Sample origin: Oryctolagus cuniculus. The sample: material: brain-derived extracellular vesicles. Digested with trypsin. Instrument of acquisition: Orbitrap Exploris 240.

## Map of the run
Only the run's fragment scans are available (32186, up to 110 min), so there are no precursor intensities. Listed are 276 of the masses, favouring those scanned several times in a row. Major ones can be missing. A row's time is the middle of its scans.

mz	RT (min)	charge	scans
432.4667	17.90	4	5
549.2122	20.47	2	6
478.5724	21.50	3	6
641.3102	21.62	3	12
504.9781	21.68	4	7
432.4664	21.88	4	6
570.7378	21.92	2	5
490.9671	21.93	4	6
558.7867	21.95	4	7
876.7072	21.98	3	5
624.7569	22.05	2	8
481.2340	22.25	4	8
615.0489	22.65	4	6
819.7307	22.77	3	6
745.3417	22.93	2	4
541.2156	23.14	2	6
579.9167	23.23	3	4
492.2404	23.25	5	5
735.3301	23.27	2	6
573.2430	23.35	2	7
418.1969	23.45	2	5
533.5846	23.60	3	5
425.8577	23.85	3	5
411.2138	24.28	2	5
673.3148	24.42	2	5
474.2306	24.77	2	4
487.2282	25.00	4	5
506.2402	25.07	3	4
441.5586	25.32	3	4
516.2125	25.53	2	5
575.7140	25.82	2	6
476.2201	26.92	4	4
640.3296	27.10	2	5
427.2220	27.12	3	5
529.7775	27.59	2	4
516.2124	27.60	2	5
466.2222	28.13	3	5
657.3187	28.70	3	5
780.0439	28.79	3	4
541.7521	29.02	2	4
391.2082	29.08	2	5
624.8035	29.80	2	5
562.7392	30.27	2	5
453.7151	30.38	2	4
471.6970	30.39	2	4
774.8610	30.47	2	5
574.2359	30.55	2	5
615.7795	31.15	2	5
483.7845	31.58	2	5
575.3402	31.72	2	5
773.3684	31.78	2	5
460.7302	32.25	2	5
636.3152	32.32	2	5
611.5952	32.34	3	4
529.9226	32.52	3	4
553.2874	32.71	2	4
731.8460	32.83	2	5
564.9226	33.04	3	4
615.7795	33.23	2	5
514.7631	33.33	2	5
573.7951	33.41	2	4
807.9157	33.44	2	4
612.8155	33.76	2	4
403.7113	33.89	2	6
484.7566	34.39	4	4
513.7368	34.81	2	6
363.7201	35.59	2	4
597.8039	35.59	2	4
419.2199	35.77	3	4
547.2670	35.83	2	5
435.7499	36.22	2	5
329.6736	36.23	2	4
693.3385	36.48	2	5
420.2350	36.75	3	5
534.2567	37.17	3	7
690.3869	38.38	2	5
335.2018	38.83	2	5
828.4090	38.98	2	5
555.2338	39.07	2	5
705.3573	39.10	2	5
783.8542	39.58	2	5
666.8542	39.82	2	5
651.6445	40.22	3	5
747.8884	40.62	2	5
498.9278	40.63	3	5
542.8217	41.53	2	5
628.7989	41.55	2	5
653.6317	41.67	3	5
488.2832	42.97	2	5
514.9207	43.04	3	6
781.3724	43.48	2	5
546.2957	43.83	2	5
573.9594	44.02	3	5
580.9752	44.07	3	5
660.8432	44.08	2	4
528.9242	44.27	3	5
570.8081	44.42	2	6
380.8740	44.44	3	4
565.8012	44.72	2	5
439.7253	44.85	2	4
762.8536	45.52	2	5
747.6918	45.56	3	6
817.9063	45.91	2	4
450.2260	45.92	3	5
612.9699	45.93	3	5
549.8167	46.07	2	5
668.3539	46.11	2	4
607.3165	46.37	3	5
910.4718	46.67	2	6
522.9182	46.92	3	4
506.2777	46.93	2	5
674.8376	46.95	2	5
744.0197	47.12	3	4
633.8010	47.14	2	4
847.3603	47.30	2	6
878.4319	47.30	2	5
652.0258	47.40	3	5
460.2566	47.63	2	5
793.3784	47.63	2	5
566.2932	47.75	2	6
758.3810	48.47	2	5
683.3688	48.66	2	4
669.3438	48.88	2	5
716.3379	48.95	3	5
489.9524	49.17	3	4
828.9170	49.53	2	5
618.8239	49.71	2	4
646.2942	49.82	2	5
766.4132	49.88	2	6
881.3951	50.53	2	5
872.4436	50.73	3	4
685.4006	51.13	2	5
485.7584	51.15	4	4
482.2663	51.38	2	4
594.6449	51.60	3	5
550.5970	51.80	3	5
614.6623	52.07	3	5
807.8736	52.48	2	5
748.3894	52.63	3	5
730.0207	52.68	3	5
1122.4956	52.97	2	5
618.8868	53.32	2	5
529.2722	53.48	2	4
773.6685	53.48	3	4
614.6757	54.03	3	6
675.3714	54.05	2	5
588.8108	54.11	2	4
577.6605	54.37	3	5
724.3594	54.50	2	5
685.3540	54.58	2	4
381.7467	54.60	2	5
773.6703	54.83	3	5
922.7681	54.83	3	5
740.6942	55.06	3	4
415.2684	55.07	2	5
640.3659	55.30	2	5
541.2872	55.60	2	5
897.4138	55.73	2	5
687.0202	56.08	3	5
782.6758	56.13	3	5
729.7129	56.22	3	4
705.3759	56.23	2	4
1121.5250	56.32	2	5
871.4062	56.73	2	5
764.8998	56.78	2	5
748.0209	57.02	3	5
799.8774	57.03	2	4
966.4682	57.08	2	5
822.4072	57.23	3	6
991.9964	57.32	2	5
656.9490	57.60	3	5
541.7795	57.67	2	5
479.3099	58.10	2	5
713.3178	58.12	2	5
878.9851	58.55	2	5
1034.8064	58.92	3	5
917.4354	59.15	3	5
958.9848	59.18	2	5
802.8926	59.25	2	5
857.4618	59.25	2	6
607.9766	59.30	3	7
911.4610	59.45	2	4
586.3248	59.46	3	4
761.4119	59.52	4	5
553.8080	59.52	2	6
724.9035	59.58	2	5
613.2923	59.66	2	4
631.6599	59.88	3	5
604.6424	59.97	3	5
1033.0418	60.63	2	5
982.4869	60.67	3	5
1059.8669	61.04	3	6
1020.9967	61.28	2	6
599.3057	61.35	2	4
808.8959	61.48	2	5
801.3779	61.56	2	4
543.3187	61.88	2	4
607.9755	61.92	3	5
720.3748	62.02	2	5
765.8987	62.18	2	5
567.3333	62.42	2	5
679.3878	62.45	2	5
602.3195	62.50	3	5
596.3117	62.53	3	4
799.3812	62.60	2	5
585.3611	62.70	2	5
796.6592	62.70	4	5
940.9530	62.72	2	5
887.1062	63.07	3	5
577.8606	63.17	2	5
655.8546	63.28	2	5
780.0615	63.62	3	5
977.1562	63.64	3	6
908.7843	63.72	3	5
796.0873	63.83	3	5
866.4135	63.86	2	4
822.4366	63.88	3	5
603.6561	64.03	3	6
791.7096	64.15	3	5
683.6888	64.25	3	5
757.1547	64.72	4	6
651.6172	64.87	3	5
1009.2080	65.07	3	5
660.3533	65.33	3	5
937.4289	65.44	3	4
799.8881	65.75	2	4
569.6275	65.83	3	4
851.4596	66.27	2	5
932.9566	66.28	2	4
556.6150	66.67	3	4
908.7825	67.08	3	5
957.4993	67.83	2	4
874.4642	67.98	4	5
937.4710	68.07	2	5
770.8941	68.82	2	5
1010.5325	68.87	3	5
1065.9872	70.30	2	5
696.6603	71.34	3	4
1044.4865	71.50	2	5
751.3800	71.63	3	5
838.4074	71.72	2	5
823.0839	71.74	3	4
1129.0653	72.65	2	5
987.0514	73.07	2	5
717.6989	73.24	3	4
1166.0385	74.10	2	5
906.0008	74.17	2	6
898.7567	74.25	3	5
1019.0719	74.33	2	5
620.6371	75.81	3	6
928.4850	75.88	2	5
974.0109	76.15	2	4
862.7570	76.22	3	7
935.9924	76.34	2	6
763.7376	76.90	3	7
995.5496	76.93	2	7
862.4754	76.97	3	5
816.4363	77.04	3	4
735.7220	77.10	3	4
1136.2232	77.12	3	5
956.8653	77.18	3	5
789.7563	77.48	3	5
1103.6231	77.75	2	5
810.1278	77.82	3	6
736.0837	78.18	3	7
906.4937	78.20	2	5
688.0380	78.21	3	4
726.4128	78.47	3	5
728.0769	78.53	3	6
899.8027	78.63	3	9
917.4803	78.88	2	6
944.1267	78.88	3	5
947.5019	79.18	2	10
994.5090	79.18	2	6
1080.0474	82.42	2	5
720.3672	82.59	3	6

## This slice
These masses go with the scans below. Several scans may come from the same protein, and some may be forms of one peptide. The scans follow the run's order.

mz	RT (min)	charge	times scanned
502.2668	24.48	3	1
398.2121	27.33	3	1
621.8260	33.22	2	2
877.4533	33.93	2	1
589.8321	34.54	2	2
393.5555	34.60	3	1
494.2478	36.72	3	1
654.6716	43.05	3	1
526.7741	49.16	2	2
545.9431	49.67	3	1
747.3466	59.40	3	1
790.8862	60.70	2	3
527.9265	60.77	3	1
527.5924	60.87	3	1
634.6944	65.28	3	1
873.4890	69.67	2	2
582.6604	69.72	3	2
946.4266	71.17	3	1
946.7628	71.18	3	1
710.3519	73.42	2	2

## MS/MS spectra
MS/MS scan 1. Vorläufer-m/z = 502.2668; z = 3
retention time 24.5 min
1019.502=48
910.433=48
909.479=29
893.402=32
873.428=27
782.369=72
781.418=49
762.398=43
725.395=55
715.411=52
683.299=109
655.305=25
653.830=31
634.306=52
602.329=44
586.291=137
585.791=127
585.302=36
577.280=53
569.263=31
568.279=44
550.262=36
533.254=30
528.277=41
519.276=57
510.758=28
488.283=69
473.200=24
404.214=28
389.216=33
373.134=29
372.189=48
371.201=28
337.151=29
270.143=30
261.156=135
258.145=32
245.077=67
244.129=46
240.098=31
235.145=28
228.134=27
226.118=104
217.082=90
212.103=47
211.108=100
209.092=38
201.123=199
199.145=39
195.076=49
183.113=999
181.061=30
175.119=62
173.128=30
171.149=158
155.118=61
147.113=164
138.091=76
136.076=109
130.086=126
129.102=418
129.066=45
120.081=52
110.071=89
Assignment: VVSSIEQKTEGAEK (secure, 99%)
Peak assignments: {"y1-H2O": 129.102, "y1-NH3": 130.086, "y1": 147.113, "a2": 171.149, "b2": 199.145, "y2-H2O": 258.145, "y4": 404.214, "y5": 533.254, "y6": 634.306, "y12²⁺": 653.830, "y7": 762.398, "y8-NH3": 873.428, "y9": 1019.502}

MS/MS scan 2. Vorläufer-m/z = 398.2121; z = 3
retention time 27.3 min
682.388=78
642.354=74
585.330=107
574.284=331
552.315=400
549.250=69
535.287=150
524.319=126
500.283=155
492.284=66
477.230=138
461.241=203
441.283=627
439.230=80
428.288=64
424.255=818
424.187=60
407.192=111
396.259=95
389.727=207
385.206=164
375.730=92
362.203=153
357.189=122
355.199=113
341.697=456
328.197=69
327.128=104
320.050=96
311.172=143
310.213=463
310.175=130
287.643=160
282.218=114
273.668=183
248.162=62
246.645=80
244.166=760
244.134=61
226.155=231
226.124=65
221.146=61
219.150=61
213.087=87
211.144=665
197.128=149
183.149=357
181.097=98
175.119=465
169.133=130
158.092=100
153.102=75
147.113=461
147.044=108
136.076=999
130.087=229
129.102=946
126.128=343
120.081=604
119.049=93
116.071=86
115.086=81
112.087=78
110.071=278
Assignment: YKDLVPDNTK (secure, 99%)
Peak assignments: {"y2-NH3²⁺": 116.071, "y1-H2O": 129.102, "y1-NH3": 130.087, "imm Y": 136.076, "y1": 147.113, "y2": 248.162, "y5²⁺": 287.643, "b5²⁺": 310.175, "LVP internal": 310.213, "PDN internal": 327.128, "y3": 362.203, "y7-NH3²⁺": 385.206, "b3": 407.192, "y4": 477.230, "y5": 574.284}

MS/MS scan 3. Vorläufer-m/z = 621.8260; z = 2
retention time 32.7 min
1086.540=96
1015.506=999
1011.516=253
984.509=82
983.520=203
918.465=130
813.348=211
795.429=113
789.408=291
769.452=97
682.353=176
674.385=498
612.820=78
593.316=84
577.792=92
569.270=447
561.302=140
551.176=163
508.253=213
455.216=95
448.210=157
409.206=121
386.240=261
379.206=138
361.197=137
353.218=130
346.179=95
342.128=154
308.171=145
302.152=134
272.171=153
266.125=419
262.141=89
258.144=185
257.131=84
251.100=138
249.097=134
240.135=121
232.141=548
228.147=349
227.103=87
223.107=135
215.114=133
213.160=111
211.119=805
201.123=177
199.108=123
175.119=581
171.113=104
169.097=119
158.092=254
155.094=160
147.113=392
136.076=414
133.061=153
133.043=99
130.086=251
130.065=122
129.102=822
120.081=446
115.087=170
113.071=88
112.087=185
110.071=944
Assignment: ARPEDIISEGR (secure, 99%)
Peak assignments: {"imm R-NH3": 112.087, "y1-NH3": 158.092, "y1": 175.119, "PE-CO internal": 199.108, "IS internal": 201.123, "b2-NH3": 211.119, "y2-NH3": 215.114, "PE internal": 227.103, "b2": 228.147, "y2": 232.141, "b3-NH3": 308.171, "PED internal": 342.128, "y4": 448.210, "PEDI internal": 455.216, "y9²⁺": 508.253, "y5": 561.302, "b5": 569.270, "y10-NH3²⁺": 577.792, "p-H2O²⁺": 612.820, "y6": 674.385, "b6": 682.353, "y7": 789.408, "b7": 795.429, "y8": 918.465, "a9": 983.520, "b9": 1011.516, "y9": 1015.506}

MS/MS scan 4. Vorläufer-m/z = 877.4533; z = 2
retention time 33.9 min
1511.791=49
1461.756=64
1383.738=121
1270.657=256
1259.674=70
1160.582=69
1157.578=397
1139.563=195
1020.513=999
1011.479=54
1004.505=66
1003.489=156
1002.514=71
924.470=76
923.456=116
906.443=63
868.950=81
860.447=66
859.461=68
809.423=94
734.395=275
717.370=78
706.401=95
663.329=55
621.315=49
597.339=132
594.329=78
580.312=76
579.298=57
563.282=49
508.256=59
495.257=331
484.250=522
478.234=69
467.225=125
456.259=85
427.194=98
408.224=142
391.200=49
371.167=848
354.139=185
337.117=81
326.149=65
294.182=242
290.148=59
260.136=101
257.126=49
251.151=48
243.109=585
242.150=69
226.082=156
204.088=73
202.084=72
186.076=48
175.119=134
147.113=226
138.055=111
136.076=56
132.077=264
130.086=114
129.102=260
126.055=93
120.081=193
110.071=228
Assignment: NQQIIHPNNTVSNFK (secure, 99%)
Peak assignments: {"imm H": 110.071, "imm F": 120.081, "y1-H2O": 129.102, "y1-NH3": 130.086, "y1": 147.113, "SN internal": 202.084, "b2-NH3": 226.082, "QI internal": 242.150, "b2": 243.109, "IH internal": 251.151, "QQ internal": 257.126, "y2": 294.182, "PNN internal": 326.149, "b3-NH3": 354.139, "b3": 371.167, "y3-NH3": 391.200, "y3": 408.224, "PNNT internal": 427.194, "a4": 456.259, "b4-NH3": 467.225, "y4-NH3": 478.234, "b4": 484.250, "y4": 495.257, "b5-NH3": 580.312, "y5": 594.329, "b5": 597.339, "a6": 706.401, "b6-NH3": 717.370, "b6": 734.395, "y7": 809.423, "y8": 923.456, "y9-NH3": 1003.489, "y9": 1020.513, "y10-H2O": 1139.563, "y10": 1157.578, "b10": 1160.582, "y11": 1270.657, "y12": 1383.738, "y13": 1511.791}

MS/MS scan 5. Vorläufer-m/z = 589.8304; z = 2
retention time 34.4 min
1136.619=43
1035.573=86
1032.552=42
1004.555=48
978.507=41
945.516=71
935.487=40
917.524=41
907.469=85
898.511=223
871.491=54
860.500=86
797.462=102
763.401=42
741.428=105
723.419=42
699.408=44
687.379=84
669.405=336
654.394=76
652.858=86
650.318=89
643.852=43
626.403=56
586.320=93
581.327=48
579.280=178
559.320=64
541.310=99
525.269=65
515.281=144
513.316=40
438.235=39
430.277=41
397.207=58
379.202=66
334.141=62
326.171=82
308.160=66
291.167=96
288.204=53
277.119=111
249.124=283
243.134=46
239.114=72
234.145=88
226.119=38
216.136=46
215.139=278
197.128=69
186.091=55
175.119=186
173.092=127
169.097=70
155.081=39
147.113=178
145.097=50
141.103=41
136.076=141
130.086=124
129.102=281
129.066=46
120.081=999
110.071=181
Assignment: RTPSVISFGSK (secure, 99%)
Peak assignments: {"imm F": 120.081, "y1-H2O": 129.102, "y1-NH3": 130.086, "y1": 147.113, "y2-H2O": 216.136, "y2": 234.145, "y3": 291.167, "y4": 438.235, "a5": 513.316, "y5": 525.269, "b5": 541.310, "a6": 626.403, "b6": 654.394, "b7-H2O": 723.419, "b7": 741.428, "a9": 917.524, "b9": 945.516, "a10": 1004.555, "b10": 1032.552}
Likely also present: FEGEPATHTQPGVQLR [z=3] - y1 175.119, b2 277.119, y2 288.204, b3 334.141, y6 669.405, y7 797.462, y8 898.511, y9 1035.573, y10 1136.619

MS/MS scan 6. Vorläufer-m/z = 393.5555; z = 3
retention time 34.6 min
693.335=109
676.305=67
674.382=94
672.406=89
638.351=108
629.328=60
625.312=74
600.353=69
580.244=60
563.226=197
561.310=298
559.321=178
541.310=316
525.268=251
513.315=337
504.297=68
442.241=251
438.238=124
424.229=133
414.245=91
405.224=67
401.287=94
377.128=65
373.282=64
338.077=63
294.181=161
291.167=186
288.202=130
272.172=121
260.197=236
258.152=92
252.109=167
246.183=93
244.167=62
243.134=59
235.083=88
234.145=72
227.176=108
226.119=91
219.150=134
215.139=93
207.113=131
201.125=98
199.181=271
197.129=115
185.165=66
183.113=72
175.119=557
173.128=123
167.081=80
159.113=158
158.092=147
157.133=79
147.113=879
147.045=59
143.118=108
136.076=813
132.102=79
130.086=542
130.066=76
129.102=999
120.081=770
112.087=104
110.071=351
Same neutral mass as scan 5, at another charge and at about the same time. Recurring here: that scan's b5, y1, y2, y3, y4 and y5.
Assignment: RTPSVISFGSK (secure, 99%)
Peak assignments: {"imm R-NH3": 112.087, "imm F": 120.081, "y1-H2O": 129.102, "y1-NH3": 130.086, "y1": 147.113, "y2": 234.145, "y3": 291.167, "a4": 414.245, "b4-H2O": 424.229, "y4": 438.238, "b4": 442.241, "a5": 513.315, "y5": 525.268, "b5": 541.310, "y6": 638.351}

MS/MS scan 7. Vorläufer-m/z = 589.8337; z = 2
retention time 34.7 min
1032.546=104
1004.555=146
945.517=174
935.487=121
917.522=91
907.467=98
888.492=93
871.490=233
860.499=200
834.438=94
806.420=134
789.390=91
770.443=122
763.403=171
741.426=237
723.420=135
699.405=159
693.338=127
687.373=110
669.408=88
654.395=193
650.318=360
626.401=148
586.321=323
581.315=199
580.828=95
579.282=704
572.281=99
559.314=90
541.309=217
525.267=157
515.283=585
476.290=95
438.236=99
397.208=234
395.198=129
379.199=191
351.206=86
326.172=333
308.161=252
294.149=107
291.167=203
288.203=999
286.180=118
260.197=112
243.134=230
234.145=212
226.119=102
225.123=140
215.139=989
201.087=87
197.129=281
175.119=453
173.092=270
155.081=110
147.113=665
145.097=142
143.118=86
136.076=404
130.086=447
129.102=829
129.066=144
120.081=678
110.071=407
Same precursor as scan 5 and at about the same time. Recurring here: that scan's b7, b9, b10, y1, y2, y3, y4 and y5.
Assignment: RTPSVISFGSK (probable, 90%)
Peak assignments: {"imm F": 120.081, "y1-H2O": 129.102, "y1-NH3": 130.086, "y1": 147.113, "y2": 234.145, "y3": 291.167, "y4": 438.236, "y5": 525.267, "b5": 541.309, "p-H2O²⁺": 580.828, "p-NH3²⁺": 581.315, "a6": 626.401, "b6": 654.395, "b7-H2O": 723.420, "b7": 741.426, "a8": 860.499, "b8": 888.492, "a9": 917.522, "b9": 945.517, "a10": 1004.555, "b10": 1032.546}
Likely also present: EITALAPSTM[Oxidation]K [z=2] - b2 243.134, y2 294.149, y3 395.198, y5 579.282, y6 650.318, y7 763.403, y8 834.438, y9 935.487

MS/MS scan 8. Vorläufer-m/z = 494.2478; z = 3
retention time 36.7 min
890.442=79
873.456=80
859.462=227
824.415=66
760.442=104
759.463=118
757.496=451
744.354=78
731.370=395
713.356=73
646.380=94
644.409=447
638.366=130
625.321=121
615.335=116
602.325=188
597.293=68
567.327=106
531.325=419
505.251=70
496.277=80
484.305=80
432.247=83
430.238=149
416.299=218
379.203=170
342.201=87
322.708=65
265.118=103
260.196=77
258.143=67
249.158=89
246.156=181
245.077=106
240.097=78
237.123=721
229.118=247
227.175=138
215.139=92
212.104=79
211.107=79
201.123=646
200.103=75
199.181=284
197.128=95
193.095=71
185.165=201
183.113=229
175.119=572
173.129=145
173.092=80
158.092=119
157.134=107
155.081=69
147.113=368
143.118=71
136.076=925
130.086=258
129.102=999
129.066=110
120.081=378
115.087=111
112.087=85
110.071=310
Assignment: TYEDIKENLEAR (secure, 99%)
Peak assignments: {"imm R-NH3": 112.087, "imm Y": 136.076, "y1-NH3": 158.092, "y1": 175.119, "a2": 237.123, "y2": 246.156, "b2": 265.118, "y7²⁺": 430.238, "y5": 602.325, "y6-H2O": 713.356, "y6": 731.370, "y7": 859.462}
Likely also present: EVLLDIKR [z=2] - b2 229.118, b3 342.201, y3 416.299, y4 531.325, y5 644.409, y6 757.496

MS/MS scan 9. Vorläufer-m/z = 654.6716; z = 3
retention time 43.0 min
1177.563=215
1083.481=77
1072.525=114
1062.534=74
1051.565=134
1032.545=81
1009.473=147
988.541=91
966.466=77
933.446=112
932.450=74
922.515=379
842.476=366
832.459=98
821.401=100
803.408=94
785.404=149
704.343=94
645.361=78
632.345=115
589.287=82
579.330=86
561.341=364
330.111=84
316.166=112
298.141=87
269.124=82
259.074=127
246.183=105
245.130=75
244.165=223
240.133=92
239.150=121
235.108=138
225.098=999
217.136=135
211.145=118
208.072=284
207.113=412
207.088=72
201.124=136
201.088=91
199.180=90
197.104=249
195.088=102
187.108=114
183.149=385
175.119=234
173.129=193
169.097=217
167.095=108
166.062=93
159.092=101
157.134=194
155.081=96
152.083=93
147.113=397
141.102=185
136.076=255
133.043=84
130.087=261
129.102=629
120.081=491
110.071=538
Assignment: SHPAPAEFHAQLDPAFVK (probable, 90%)
Peak assignments: {"imm H": 110.071, "imm F": 120.081, "y1-H2O": 129.102, "y1-NH3": 130.087, "y1": 147.113, "a2": 197.104, "b2-H2O": 207.088, "b2": 225.098, "APA internal": 240.133, "y2": 246.183, "PAE internal": 298.141, "PAF internal": 316.166, "y5": 561.341, "y14²⁺": 785.404, "y9": 988.541}

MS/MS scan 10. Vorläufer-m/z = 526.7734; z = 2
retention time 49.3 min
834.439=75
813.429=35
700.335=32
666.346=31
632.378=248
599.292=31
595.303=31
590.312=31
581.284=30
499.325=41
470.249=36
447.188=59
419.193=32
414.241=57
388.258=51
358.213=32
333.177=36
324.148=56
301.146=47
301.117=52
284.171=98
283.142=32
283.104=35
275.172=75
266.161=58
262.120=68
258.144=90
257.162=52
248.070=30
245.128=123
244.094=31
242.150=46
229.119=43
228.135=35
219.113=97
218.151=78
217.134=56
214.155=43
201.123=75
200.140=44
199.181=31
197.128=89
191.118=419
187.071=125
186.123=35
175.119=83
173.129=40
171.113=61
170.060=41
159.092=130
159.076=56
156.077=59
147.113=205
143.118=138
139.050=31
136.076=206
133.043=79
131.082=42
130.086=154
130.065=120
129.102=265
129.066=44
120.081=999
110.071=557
Assignment: AFSDPFIQK (secure, 99%)
Peak assignments: {"imm F": 120.081, "y1-H2O": 129.102, "y1-NH3": 130.086, "y1": 147.113, "a2": 191.118, "b2": 219.113, "y2-H2O": 257.162, "y2-NH3": 258.144, "y2": 275.172, "PFI internal": 358.213, "y3": 388.258, "FSDP internal": 447.188, "y5": 632.378, "y7": 834.439}

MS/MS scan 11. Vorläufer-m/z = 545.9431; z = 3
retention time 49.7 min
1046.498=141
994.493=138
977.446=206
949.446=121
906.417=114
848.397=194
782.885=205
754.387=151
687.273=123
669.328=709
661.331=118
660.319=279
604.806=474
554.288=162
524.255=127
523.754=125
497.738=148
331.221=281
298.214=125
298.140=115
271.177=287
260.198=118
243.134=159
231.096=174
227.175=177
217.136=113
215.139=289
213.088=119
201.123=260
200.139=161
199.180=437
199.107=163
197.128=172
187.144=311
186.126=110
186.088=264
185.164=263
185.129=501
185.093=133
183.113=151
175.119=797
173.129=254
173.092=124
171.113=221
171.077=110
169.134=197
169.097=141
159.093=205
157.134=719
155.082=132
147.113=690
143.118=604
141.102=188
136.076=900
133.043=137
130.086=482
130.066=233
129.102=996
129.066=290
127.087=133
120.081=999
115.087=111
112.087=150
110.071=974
Assignment: AGGIETIANEFSDRR (secure, 99%)
Peak assignments: {"imm R-NH3": 112.087, "imm F": 120.081, "b2": 129.066, "y1": 175.119, "b3": 186.088, "y2": 331.221, "y8²⁺": 497.738, "y9²⁺": 554.288, "y10²⁺": 604.806, "y11-H2O²⁺": 660.319, "y11²⁺": 669.328, "y13²⁺": 754.387, "y14²⁺": 782.885, "y7-NH3": 906.417, "y8-NH3": 977.446}

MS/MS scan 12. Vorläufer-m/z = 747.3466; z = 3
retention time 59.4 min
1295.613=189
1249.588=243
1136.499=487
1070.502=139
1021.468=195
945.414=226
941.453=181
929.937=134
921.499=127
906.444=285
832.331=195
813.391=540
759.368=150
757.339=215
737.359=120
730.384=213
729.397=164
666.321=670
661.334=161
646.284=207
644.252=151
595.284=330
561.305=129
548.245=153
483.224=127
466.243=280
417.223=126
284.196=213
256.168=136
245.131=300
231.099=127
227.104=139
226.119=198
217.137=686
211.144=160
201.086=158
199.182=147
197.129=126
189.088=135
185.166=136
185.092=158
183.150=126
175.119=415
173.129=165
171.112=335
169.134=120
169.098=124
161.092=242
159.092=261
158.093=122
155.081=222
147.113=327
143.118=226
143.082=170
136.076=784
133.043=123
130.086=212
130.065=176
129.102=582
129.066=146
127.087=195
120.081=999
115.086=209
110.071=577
Assignment: TSPYDHMLPGAEQFAEYAGR (probable, 90%)
Peak assignments: {"imm H": 110.071, "imm F": 120.081, "imm Y": 136.076, "y1-NH3": 158.093, "a2": 161.092, "y1": 175.119, "b2": 189.088, "PGA internal": 226.119, "y4": 466.243, "PGAEQ internal": 483.224, "y5": 595.284, "PYDHM internal": 644.252, "y6": 666.321, "PYDHML internal": 757.339, "y7": 813.391, "b7": 832.331, "y8": 941.453, "b8": 945.414, "y9": 1070.502, "y12": 1295.613}

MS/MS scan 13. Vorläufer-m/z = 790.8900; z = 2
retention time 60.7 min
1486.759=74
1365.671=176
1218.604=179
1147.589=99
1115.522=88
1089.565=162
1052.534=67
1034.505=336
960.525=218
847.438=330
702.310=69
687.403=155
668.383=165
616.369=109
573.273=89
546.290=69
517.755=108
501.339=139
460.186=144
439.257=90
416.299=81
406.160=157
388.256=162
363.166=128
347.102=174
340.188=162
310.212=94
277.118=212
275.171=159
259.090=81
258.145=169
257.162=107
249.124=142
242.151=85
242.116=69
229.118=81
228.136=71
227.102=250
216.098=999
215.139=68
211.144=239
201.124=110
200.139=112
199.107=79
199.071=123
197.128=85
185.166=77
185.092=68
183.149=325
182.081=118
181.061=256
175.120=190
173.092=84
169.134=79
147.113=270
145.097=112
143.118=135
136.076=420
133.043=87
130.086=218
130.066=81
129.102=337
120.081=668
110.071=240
Assignment: SQFEELC[Carbamidomethyl]ADLLQK (probable, 90%)
Peak assignments: {"imm F": 120.081, "y1-H2O": 129.102, "y1-NH3": 130.086, "imm C(cam)": 133.043, "y1": 147.113, "b2-NH3": 199.071, "DL-CO internal": 201.124, "b2": 216.098, "DL internal": 229.118, "LQ internal": 242.151, "FE-CO internal": 249.124, "y2-H2O": 257.162, "y2-NH3": 258.145, "EE internal": 259.090, "y2": 275.171, "FE internal": 277.118, "C[Carbamidomethyl]AD internal": 347.102, "b3": 363.166, "y3": 388.256, "FEE internal": 406.160, "LC[Carbamidomethyl]AD internal": 460.186, "y4": 501.339, "y5": 616.369, "y6": 687.403, "y7": 847.438, "y8": 960.525, "y9": 1089.565, "y10": 1218.604, "y11": 1365.671}

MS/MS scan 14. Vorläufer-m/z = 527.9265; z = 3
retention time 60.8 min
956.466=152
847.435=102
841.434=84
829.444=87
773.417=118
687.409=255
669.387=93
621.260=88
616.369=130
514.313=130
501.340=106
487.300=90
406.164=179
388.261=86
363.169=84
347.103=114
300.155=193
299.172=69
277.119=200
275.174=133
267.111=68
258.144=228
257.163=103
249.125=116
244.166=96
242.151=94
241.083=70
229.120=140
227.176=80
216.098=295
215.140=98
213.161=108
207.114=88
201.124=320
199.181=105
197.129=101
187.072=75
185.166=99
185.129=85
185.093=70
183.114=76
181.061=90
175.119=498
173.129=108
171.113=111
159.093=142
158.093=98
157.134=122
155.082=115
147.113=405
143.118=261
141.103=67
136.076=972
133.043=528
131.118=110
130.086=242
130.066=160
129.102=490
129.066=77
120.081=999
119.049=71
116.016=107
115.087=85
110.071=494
Assignment: SQFEELC[Carbamidomethyl]ADLLQK isolated at M+1 (secure, 99%)
Peak assignments: {"imm F": 120.081, "y1-H2O": 129.102, "y1-NH3": 130.086, "imm C(cam)": 133.043, "y1": 147.113, "b2": 216.098, "y2-H2O": 257.163, "y2-NH3": 258.144, "y2": 275.174, "ADL internal": 300.155, "C[Carbamidomethyl]AD internal": 347.103, "b3": 363.169, "y3": 388.261, "FEE internal": 406.164, "y4": 501.340, "y5": 616.369, "b5": 621.260, "y6-H2O": 669.387, "y6": 687.409, "y7-H2O": 829.444, "y7": 847.435}

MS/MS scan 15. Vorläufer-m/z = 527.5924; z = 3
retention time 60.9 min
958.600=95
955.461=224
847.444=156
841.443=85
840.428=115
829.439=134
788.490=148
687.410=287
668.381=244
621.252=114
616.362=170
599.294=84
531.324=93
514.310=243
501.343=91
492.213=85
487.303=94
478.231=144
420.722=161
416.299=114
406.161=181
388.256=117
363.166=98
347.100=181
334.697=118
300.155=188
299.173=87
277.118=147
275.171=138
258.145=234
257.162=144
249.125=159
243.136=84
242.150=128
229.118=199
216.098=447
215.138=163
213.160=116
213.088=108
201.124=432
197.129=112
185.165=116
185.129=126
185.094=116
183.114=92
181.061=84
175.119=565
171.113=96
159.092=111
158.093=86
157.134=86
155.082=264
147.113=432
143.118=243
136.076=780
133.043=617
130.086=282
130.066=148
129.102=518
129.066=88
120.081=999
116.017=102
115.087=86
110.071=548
The same neutral mass as scan 13, in a different charge state and at about the same time. Recurring here: that scan's b2, b3, y1, y2, y3, y4, y5 and y6.
Assignment: SQFEELC[Carbamidomethyl]ADLLQK (secure, 99%)
Peak assignments: {"imm F": 120.081, "y1-H2O": 129.102, "y1-NH3": 130.086, "imm C(cam)": 133.043, "y1": 147.113, "b2": 216.098, "y2-H2O": 257.162, "y2-NH3": 258.145, "y2": 275.171, "ADL internal": 300.155, "C[Carbamidomethyl]AD internal": 347.100, "b3": 363.166, "y3": 388.256, "FEE internal": 406.161, "b4": 492.213, "y4": 501.343, "y5": 616.362, "b5": 621.252, "y6": 687.410}

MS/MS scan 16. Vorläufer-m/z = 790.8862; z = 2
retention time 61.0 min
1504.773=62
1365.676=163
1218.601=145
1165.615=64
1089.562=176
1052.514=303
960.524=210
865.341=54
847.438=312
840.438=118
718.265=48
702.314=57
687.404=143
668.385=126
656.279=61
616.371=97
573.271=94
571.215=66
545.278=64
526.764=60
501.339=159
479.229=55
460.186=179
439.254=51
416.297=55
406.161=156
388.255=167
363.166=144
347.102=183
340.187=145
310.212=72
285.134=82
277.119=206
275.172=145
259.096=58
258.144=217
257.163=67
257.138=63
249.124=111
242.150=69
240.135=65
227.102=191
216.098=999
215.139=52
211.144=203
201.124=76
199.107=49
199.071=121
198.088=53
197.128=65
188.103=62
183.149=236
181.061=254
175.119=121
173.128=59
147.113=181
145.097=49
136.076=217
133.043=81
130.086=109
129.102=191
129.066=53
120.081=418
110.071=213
Same neutral mass as scan 15, at another charge and at about the same time. Shared peaks include scan 15's b2, b3, y1, y2, y3, y4, y5 and y6.
Assignment: SQFEELC[Carbamidomethyl]ADLLQK (secure, 99%)
Peak assignments: {"imm F": 120.081, "y1-H2O": 129.102, "y1-NH3": 130.086, "imm C(cam)": 133.043, "y1": 147.113, "a2": 188.103, "b2-H2O": 198.088, "b2-NH3": 199.071, "b2": 216.098, "LQ internal": 242.150, "FE-CO internal": 249.124, "y2-H2O": 257.163, "y2-NH3": 258.144, "y2": 275.172, "FE internal": 277.119, "C[Carbamidomethyl]AD internal": 347.102, "b3": 363.166, "y3": 388.255, "FEE internal": 406.161, "LC[Carbamidomethyl]AD internal": 460.186, "y4": 501.339, "y9²⁺": 545.278, "y5": 616.371, "y6": 687.404, "y7": 847.438, "y8": 960.524, "y9": 1089.562, "y10": 1218.601, "y11": 1365.676}

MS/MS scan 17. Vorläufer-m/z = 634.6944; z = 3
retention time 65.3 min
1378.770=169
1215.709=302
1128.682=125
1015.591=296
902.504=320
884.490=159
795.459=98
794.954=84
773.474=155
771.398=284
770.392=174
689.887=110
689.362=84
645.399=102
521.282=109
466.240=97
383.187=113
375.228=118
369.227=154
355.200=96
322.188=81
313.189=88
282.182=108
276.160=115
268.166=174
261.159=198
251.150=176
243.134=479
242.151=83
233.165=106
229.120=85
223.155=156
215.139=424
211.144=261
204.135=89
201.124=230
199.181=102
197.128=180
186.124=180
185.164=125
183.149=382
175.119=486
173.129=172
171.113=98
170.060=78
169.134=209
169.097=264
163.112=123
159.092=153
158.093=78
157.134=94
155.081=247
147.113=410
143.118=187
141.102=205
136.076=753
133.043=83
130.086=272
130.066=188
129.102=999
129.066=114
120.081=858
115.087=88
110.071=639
Assignment: IEAPLYSLLEQTQLKR (secure, 99%)
Peak assignments: {"imm Y": 136.076, "y1-NH3": 158.093, "y1": 175.119, "a2": 215.139, "b2": 243.134, "APL internal": 282.182, "y5": 645.399, "y11²⁺": 689.887, "y6": 773.474, "y13²⁺": 794.954, "y13²⁺ isotope": 795.459, "y7-H2O": 884.490, "y7": 902.504, "y8": 1015.591, "y9": 1128.682, "y10": 1215.709, "y11": 1378.770}

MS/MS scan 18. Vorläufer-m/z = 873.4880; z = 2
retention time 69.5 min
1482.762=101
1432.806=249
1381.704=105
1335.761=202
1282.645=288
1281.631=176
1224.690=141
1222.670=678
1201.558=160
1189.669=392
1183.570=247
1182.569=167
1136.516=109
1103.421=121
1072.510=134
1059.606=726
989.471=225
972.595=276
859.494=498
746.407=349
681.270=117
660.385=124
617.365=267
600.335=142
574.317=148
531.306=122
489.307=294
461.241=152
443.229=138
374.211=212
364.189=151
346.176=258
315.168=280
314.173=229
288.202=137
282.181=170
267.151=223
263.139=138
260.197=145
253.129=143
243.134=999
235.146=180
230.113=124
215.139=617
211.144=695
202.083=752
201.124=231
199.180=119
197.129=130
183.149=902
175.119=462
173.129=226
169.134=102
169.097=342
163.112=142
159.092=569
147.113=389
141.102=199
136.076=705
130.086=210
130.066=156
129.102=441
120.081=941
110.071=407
Relative to scan 17, this peptide measures about 156.10 Da lighter. Shared peaks include scan 17's b2. Shifted by that mass: scan 17's y5 to 489.307 (y4 here), y6 to 617.365 (y5 here), y7 to 746.407 (y6 here), y8 to 859.494 (y7 here), y10 to 1059.606 (y9 here).
Assignment: IEAPLYSLLEQTQLK (secure, 99%)
Peak assignments: {"y1-H2O": 129.102, "y1-NH3": 130.086, "imm Y": 136.076, "y1": 147.113, "a2": 215.139, "b2": 243.134, "y2": 260.197, "APL internal": 282.181, "b3": 314.173, "LYS-H2O internal": 346.176, "LYS internal": 364.189, "PLY internal": 374.211, "PLYS internal": 461.241, "y4": 489.307, "y5-NH3": 600.335, "y5": 617.365, "y6": 746.407, "y7": 859.494, "y9": 1059.606, "y10": 1222.670, "y11": 1335.761, "y12": 1432.806}

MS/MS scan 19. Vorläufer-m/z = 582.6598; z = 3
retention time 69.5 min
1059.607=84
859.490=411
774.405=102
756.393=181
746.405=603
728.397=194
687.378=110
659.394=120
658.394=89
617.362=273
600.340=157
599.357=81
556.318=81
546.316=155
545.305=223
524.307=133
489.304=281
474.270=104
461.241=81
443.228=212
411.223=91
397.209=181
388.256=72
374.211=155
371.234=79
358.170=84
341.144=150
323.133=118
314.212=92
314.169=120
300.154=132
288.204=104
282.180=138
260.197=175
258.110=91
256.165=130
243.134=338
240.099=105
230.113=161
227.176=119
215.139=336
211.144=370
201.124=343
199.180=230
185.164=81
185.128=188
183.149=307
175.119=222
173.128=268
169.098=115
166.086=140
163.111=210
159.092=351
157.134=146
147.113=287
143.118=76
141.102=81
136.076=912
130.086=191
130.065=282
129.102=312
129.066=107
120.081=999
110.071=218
Same neutral mass as scan 18, at another charge and at about the same time. Recurring here: scan 18's b3, y1, y2, y4, y5, y6, y7 and y9.
Assignment: IEAPLYSLLEQTQLK (secure, 99%)
Peak assignments: {"y1-H2O": 129.102, "y1-NH3": 130.086, "imm Y": 136.076, "y1": 147.113, "a2": 215.139, "b2": 243.134, "y2": 260.197, "APL internal": 282.180, "b3": 314.169, "QTQ internal": 358.170, "y3-NH3": 371.234, "y3": 388.256, "b4": 411.223, "PLYS internal": 461.241, "y4": 489.304, "b5": 524.307, "y5-H2O": 599.357, "y5-NH3": 600.340, "y5": 617.362, "b6": 687.378, "y6-H2O": 728.397, "y6": 746.405, "b7-H2O": 756.393, "b7": 774.405, "y7": 859.490, "y9": 1059.607}

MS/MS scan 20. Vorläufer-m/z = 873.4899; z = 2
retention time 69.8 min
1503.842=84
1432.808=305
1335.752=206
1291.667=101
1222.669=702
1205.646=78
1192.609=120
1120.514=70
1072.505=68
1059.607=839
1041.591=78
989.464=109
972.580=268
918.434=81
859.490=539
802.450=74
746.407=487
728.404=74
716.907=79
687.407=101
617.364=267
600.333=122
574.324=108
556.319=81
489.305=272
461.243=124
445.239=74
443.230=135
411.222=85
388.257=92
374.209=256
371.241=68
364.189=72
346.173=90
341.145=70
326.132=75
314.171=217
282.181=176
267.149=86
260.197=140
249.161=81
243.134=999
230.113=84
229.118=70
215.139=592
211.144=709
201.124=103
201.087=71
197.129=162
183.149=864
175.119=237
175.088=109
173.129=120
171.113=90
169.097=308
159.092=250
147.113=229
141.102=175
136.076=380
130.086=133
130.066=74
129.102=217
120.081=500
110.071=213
Same precursor as scan 18 and at about the same time. Shared peaks include scan 18's y4, y5, y6, y7, y9, y10, y11 and y12.
Assignment: IEAPLYSLLEQTQLK (secure, 99%)
Peak assignments: {"y1-H2O": 129.102, "y1-NH3": 130.086, "imm Y": 136.076, "AP-CO internal": 141.102, "y1": 147.113, "AP internal": 169.097, "SL-CO internal": 173.129, "PL-CO internal": 183.149, "EA internal": 201.087, "SL internal": 201.124, "PL internal": 211.144, "a2": 215.139, "QT internal": 230.113, "b2": 243.134, "y2": 260.197, "APL internal": 282.181, "b3": 314.171, "LYS internal": 364.189, "PLY internal": 374.209, "y3": 388.257, "b4": 411.222, "PLYS internal": 461.243, "y4": 489.305, "PLYSL internal": 574.324, "y5-NH3": 600.333, "y5": 617.364, "PLYSLL internal": 687.407, "y12²⁺": 716.907, "y6": 746.407, "y7": 859.490, "y8": 972.580, "y9-H2O": 1041.591, "y9": 1059.607, "y10-NH3": 1205.646, "y10": 1222.669, "y11": 1335.752, "y12": 1432.808, "y13": 1503.842}

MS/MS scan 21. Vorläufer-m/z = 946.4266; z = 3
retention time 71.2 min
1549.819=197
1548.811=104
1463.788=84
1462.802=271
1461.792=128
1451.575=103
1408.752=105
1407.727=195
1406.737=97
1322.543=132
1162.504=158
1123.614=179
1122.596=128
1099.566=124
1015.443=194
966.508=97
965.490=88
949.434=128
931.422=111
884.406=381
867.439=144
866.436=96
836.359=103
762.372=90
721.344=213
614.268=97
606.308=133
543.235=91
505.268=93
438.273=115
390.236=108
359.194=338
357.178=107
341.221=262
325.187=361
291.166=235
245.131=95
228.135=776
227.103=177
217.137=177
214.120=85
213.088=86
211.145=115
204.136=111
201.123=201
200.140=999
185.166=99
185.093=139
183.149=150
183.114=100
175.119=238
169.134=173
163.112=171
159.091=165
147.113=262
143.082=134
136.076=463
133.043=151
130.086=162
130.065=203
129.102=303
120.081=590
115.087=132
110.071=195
Assignment: LMSSNSTDLPLNIEC[Carbamidomethyl]FMYDTDVSGK (secure, 99%)
Peak assignments: {"imm F": 120.081, "y1-H2O": 129.102, "y1-NH3": 130.086, "imm C(cam)": 133.043, "imm Y": 136.076, "y1": 147.113, "y2": 204.136, "a2": 217.137, "b2": 245.131, "y3": 291.166, "PLN internal": 325.187, "LNI internal": 341.221, "NIE internal": 357.178, "y4": 390.236, "LPLN internal": 438.273, "y5": 505.268, "y6": 606.308, "y7": 721.344, "b8": 836.359, "y8": 884.406, "b9-H2O": 931.422, "b9": 949.434, "y9": 1015.443, "y10": 1162.504, "y11": 1322.543, "y12": 1451.575}

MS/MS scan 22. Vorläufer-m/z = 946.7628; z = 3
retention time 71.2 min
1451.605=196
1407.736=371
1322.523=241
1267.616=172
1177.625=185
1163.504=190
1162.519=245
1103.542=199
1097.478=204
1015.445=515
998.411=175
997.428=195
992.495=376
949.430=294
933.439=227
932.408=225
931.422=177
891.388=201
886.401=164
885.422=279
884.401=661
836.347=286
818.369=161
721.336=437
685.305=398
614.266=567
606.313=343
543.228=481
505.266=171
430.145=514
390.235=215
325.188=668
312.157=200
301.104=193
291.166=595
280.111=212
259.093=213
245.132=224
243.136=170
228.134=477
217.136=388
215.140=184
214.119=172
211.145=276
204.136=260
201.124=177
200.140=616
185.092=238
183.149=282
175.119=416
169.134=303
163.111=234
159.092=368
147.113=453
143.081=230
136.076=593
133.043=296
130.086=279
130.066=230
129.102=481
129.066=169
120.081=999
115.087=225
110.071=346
Assignment: LMSSNSTDLPLNIEC[Carbamidomethyl]FMYDTDVSGK isolated at M+1 (probable, 95%)
Peak assignments: {"imm F": 120.081, "y1-H2O": 129.102, "y1-NH3": 130.086, "imm C(cam)": 133.043, "imm Y": 136.076, "y1": 147.113, "LP-CO internal": 183.149, "LN-CO internal": 200.140, "y2": 204.136, "LP internal": 211.145, "IE-CO internal": 215.140, "a2": 217.136, "LN internal": 228.134, "IE internal": 243.136, "b2": 245.132, "y3": 291.166, "PLN internal": 325.188, "y4": 390.235, "y5": 505.266, "y6": 606.313, "y7": 721.336, "b8": 836.347, "y8": 884.401, "b9-H2O": 931.422, "b9-NH3": 932.408, "b9": 949.430, "y9-H2O": 997.428, "y9-NH3": 998.411, "y9": 1015.445, "y10": 1162.519, "y11": 1322.523}

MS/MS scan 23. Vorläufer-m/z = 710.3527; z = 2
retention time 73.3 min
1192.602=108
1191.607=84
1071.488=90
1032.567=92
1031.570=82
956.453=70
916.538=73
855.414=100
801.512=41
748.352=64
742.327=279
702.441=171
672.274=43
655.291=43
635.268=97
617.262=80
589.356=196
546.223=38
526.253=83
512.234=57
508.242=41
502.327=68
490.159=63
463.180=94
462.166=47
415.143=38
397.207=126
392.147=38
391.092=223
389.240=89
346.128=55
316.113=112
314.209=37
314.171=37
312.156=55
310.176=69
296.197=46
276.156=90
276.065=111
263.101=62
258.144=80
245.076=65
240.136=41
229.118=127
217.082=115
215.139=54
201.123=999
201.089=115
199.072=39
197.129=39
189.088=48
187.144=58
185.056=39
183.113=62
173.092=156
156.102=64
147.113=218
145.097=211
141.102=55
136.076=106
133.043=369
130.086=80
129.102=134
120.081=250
Assignment: DIC[Carbamidomethyl]N[Deamidated]DVLSLLEK (secure, 99%)
Peak assignments: {"y1-H2O": 129.102, "y1-NH3": 130.086, "imm C(cam)": 133.043, "y1": 147.113, "a2": 201.123, "b2": 229.118, "y2-H2O": 258.144, "y2": 276.156, "LSL-H2O internal": 296.197, "LSL internal": 314.209, "y3": 389.240, "C[Carbamidomethyl]N[Deamidated]D internal": 391.092, "C[Carbamidomethyl]N[Deamidated]DV internal": 490.159, "y4": 502.327, "y5": 589.356, "y6": 702.441, "y7": 801.512, "y8": 916.538, "y9": 1031.570, "y9 isotope": 1032.567, "y10": 1191.607, "y10 isotope": 1192.602}

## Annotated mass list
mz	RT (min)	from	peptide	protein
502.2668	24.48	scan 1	VVSSIEQKTEGAEK	YWHAZ
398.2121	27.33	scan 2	YKDLVPDNTK	RTRAF
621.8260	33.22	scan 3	ARPEDIISEGR	Sulfurtransferase (G1TED0)
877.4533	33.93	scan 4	NQQIIHPNNTVSNFK	HSPH1
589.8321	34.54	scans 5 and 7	RTPSVISFGSK	HSPH1
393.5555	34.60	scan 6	RTPSVISFGSK	HSPH1
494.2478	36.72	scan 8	TYEDIKENLEAR	Sulfurtransferase (G1TED0)
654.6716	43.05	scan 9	SHPAPAEFHAQLDPAFVK	Sulfurtransferase (G1TED0)
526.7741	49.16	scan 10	AFSDPFIQK	HSPH1
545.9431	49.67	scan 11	AGGIETIANEFSDRR	HSPH1
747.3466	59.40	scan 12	TSPYDHMLPGAEQFAEYAGR	Sulfurtransferase (G1TED0)
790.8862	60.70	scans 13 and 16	SQFEELC[Carbamidomethyl]ADLLQK	HSPH1
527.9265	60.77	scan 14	SQFEELC[Carbamidomethyl]ADLLQK isolated at M+1	HSPH1
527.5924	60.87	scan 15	SQFEELC[Carbamidomethyl]ADLLQK	HSPH1
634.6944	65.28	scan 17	IEAPLYSLLEQTQLKR	HSPH1
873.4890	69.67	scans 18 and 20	IEAPLYSLLEQTQLK	HSPH1
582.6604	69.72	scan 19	IEAPLYSLLEQTQLK	HSPH1
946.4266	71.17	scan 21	LMSSNSTDLPLNIEC[Carbamidomethyl]FMYDTDVSGK	HSPH1
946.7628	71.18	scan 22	LMSSNSTDLPLNIEC[Carbamidomethyl]FMYDTDVSGK isolated at M+1	HSPH1
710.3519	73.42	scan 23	DIC[Carbamidomethyl]N[Deamidated]DVLSLLEK	YWHAZ

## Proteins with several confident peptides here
- Scans 1 and 23: 2 peptides of Tyrosine 3-monooxygenase/tryptophan 5-monooxygenase activation protein zeta (YWHAZ, G1SDY5). These scans cover residues 61-74 and 92-103 of its 252 residues.
- Scans 3, 8, 9 and 12: 4 peptides of Sulfurtransferase (G1TED0). These scans cover residues 304-323, 382-411 and 518-528 of its 532 residues.
- Scans 4, 5, 6, 7, 10, 11, 13, 14, 15, 16, 17, 18, 19, 20, 21 and 22: 8 peptides of Heat shock protein 105 kDa (HSPH1, A0A5F9CER0). These scans cover residues 20-44, 54-68, 74-82, 276-300 and 304-332 of its 869 residues.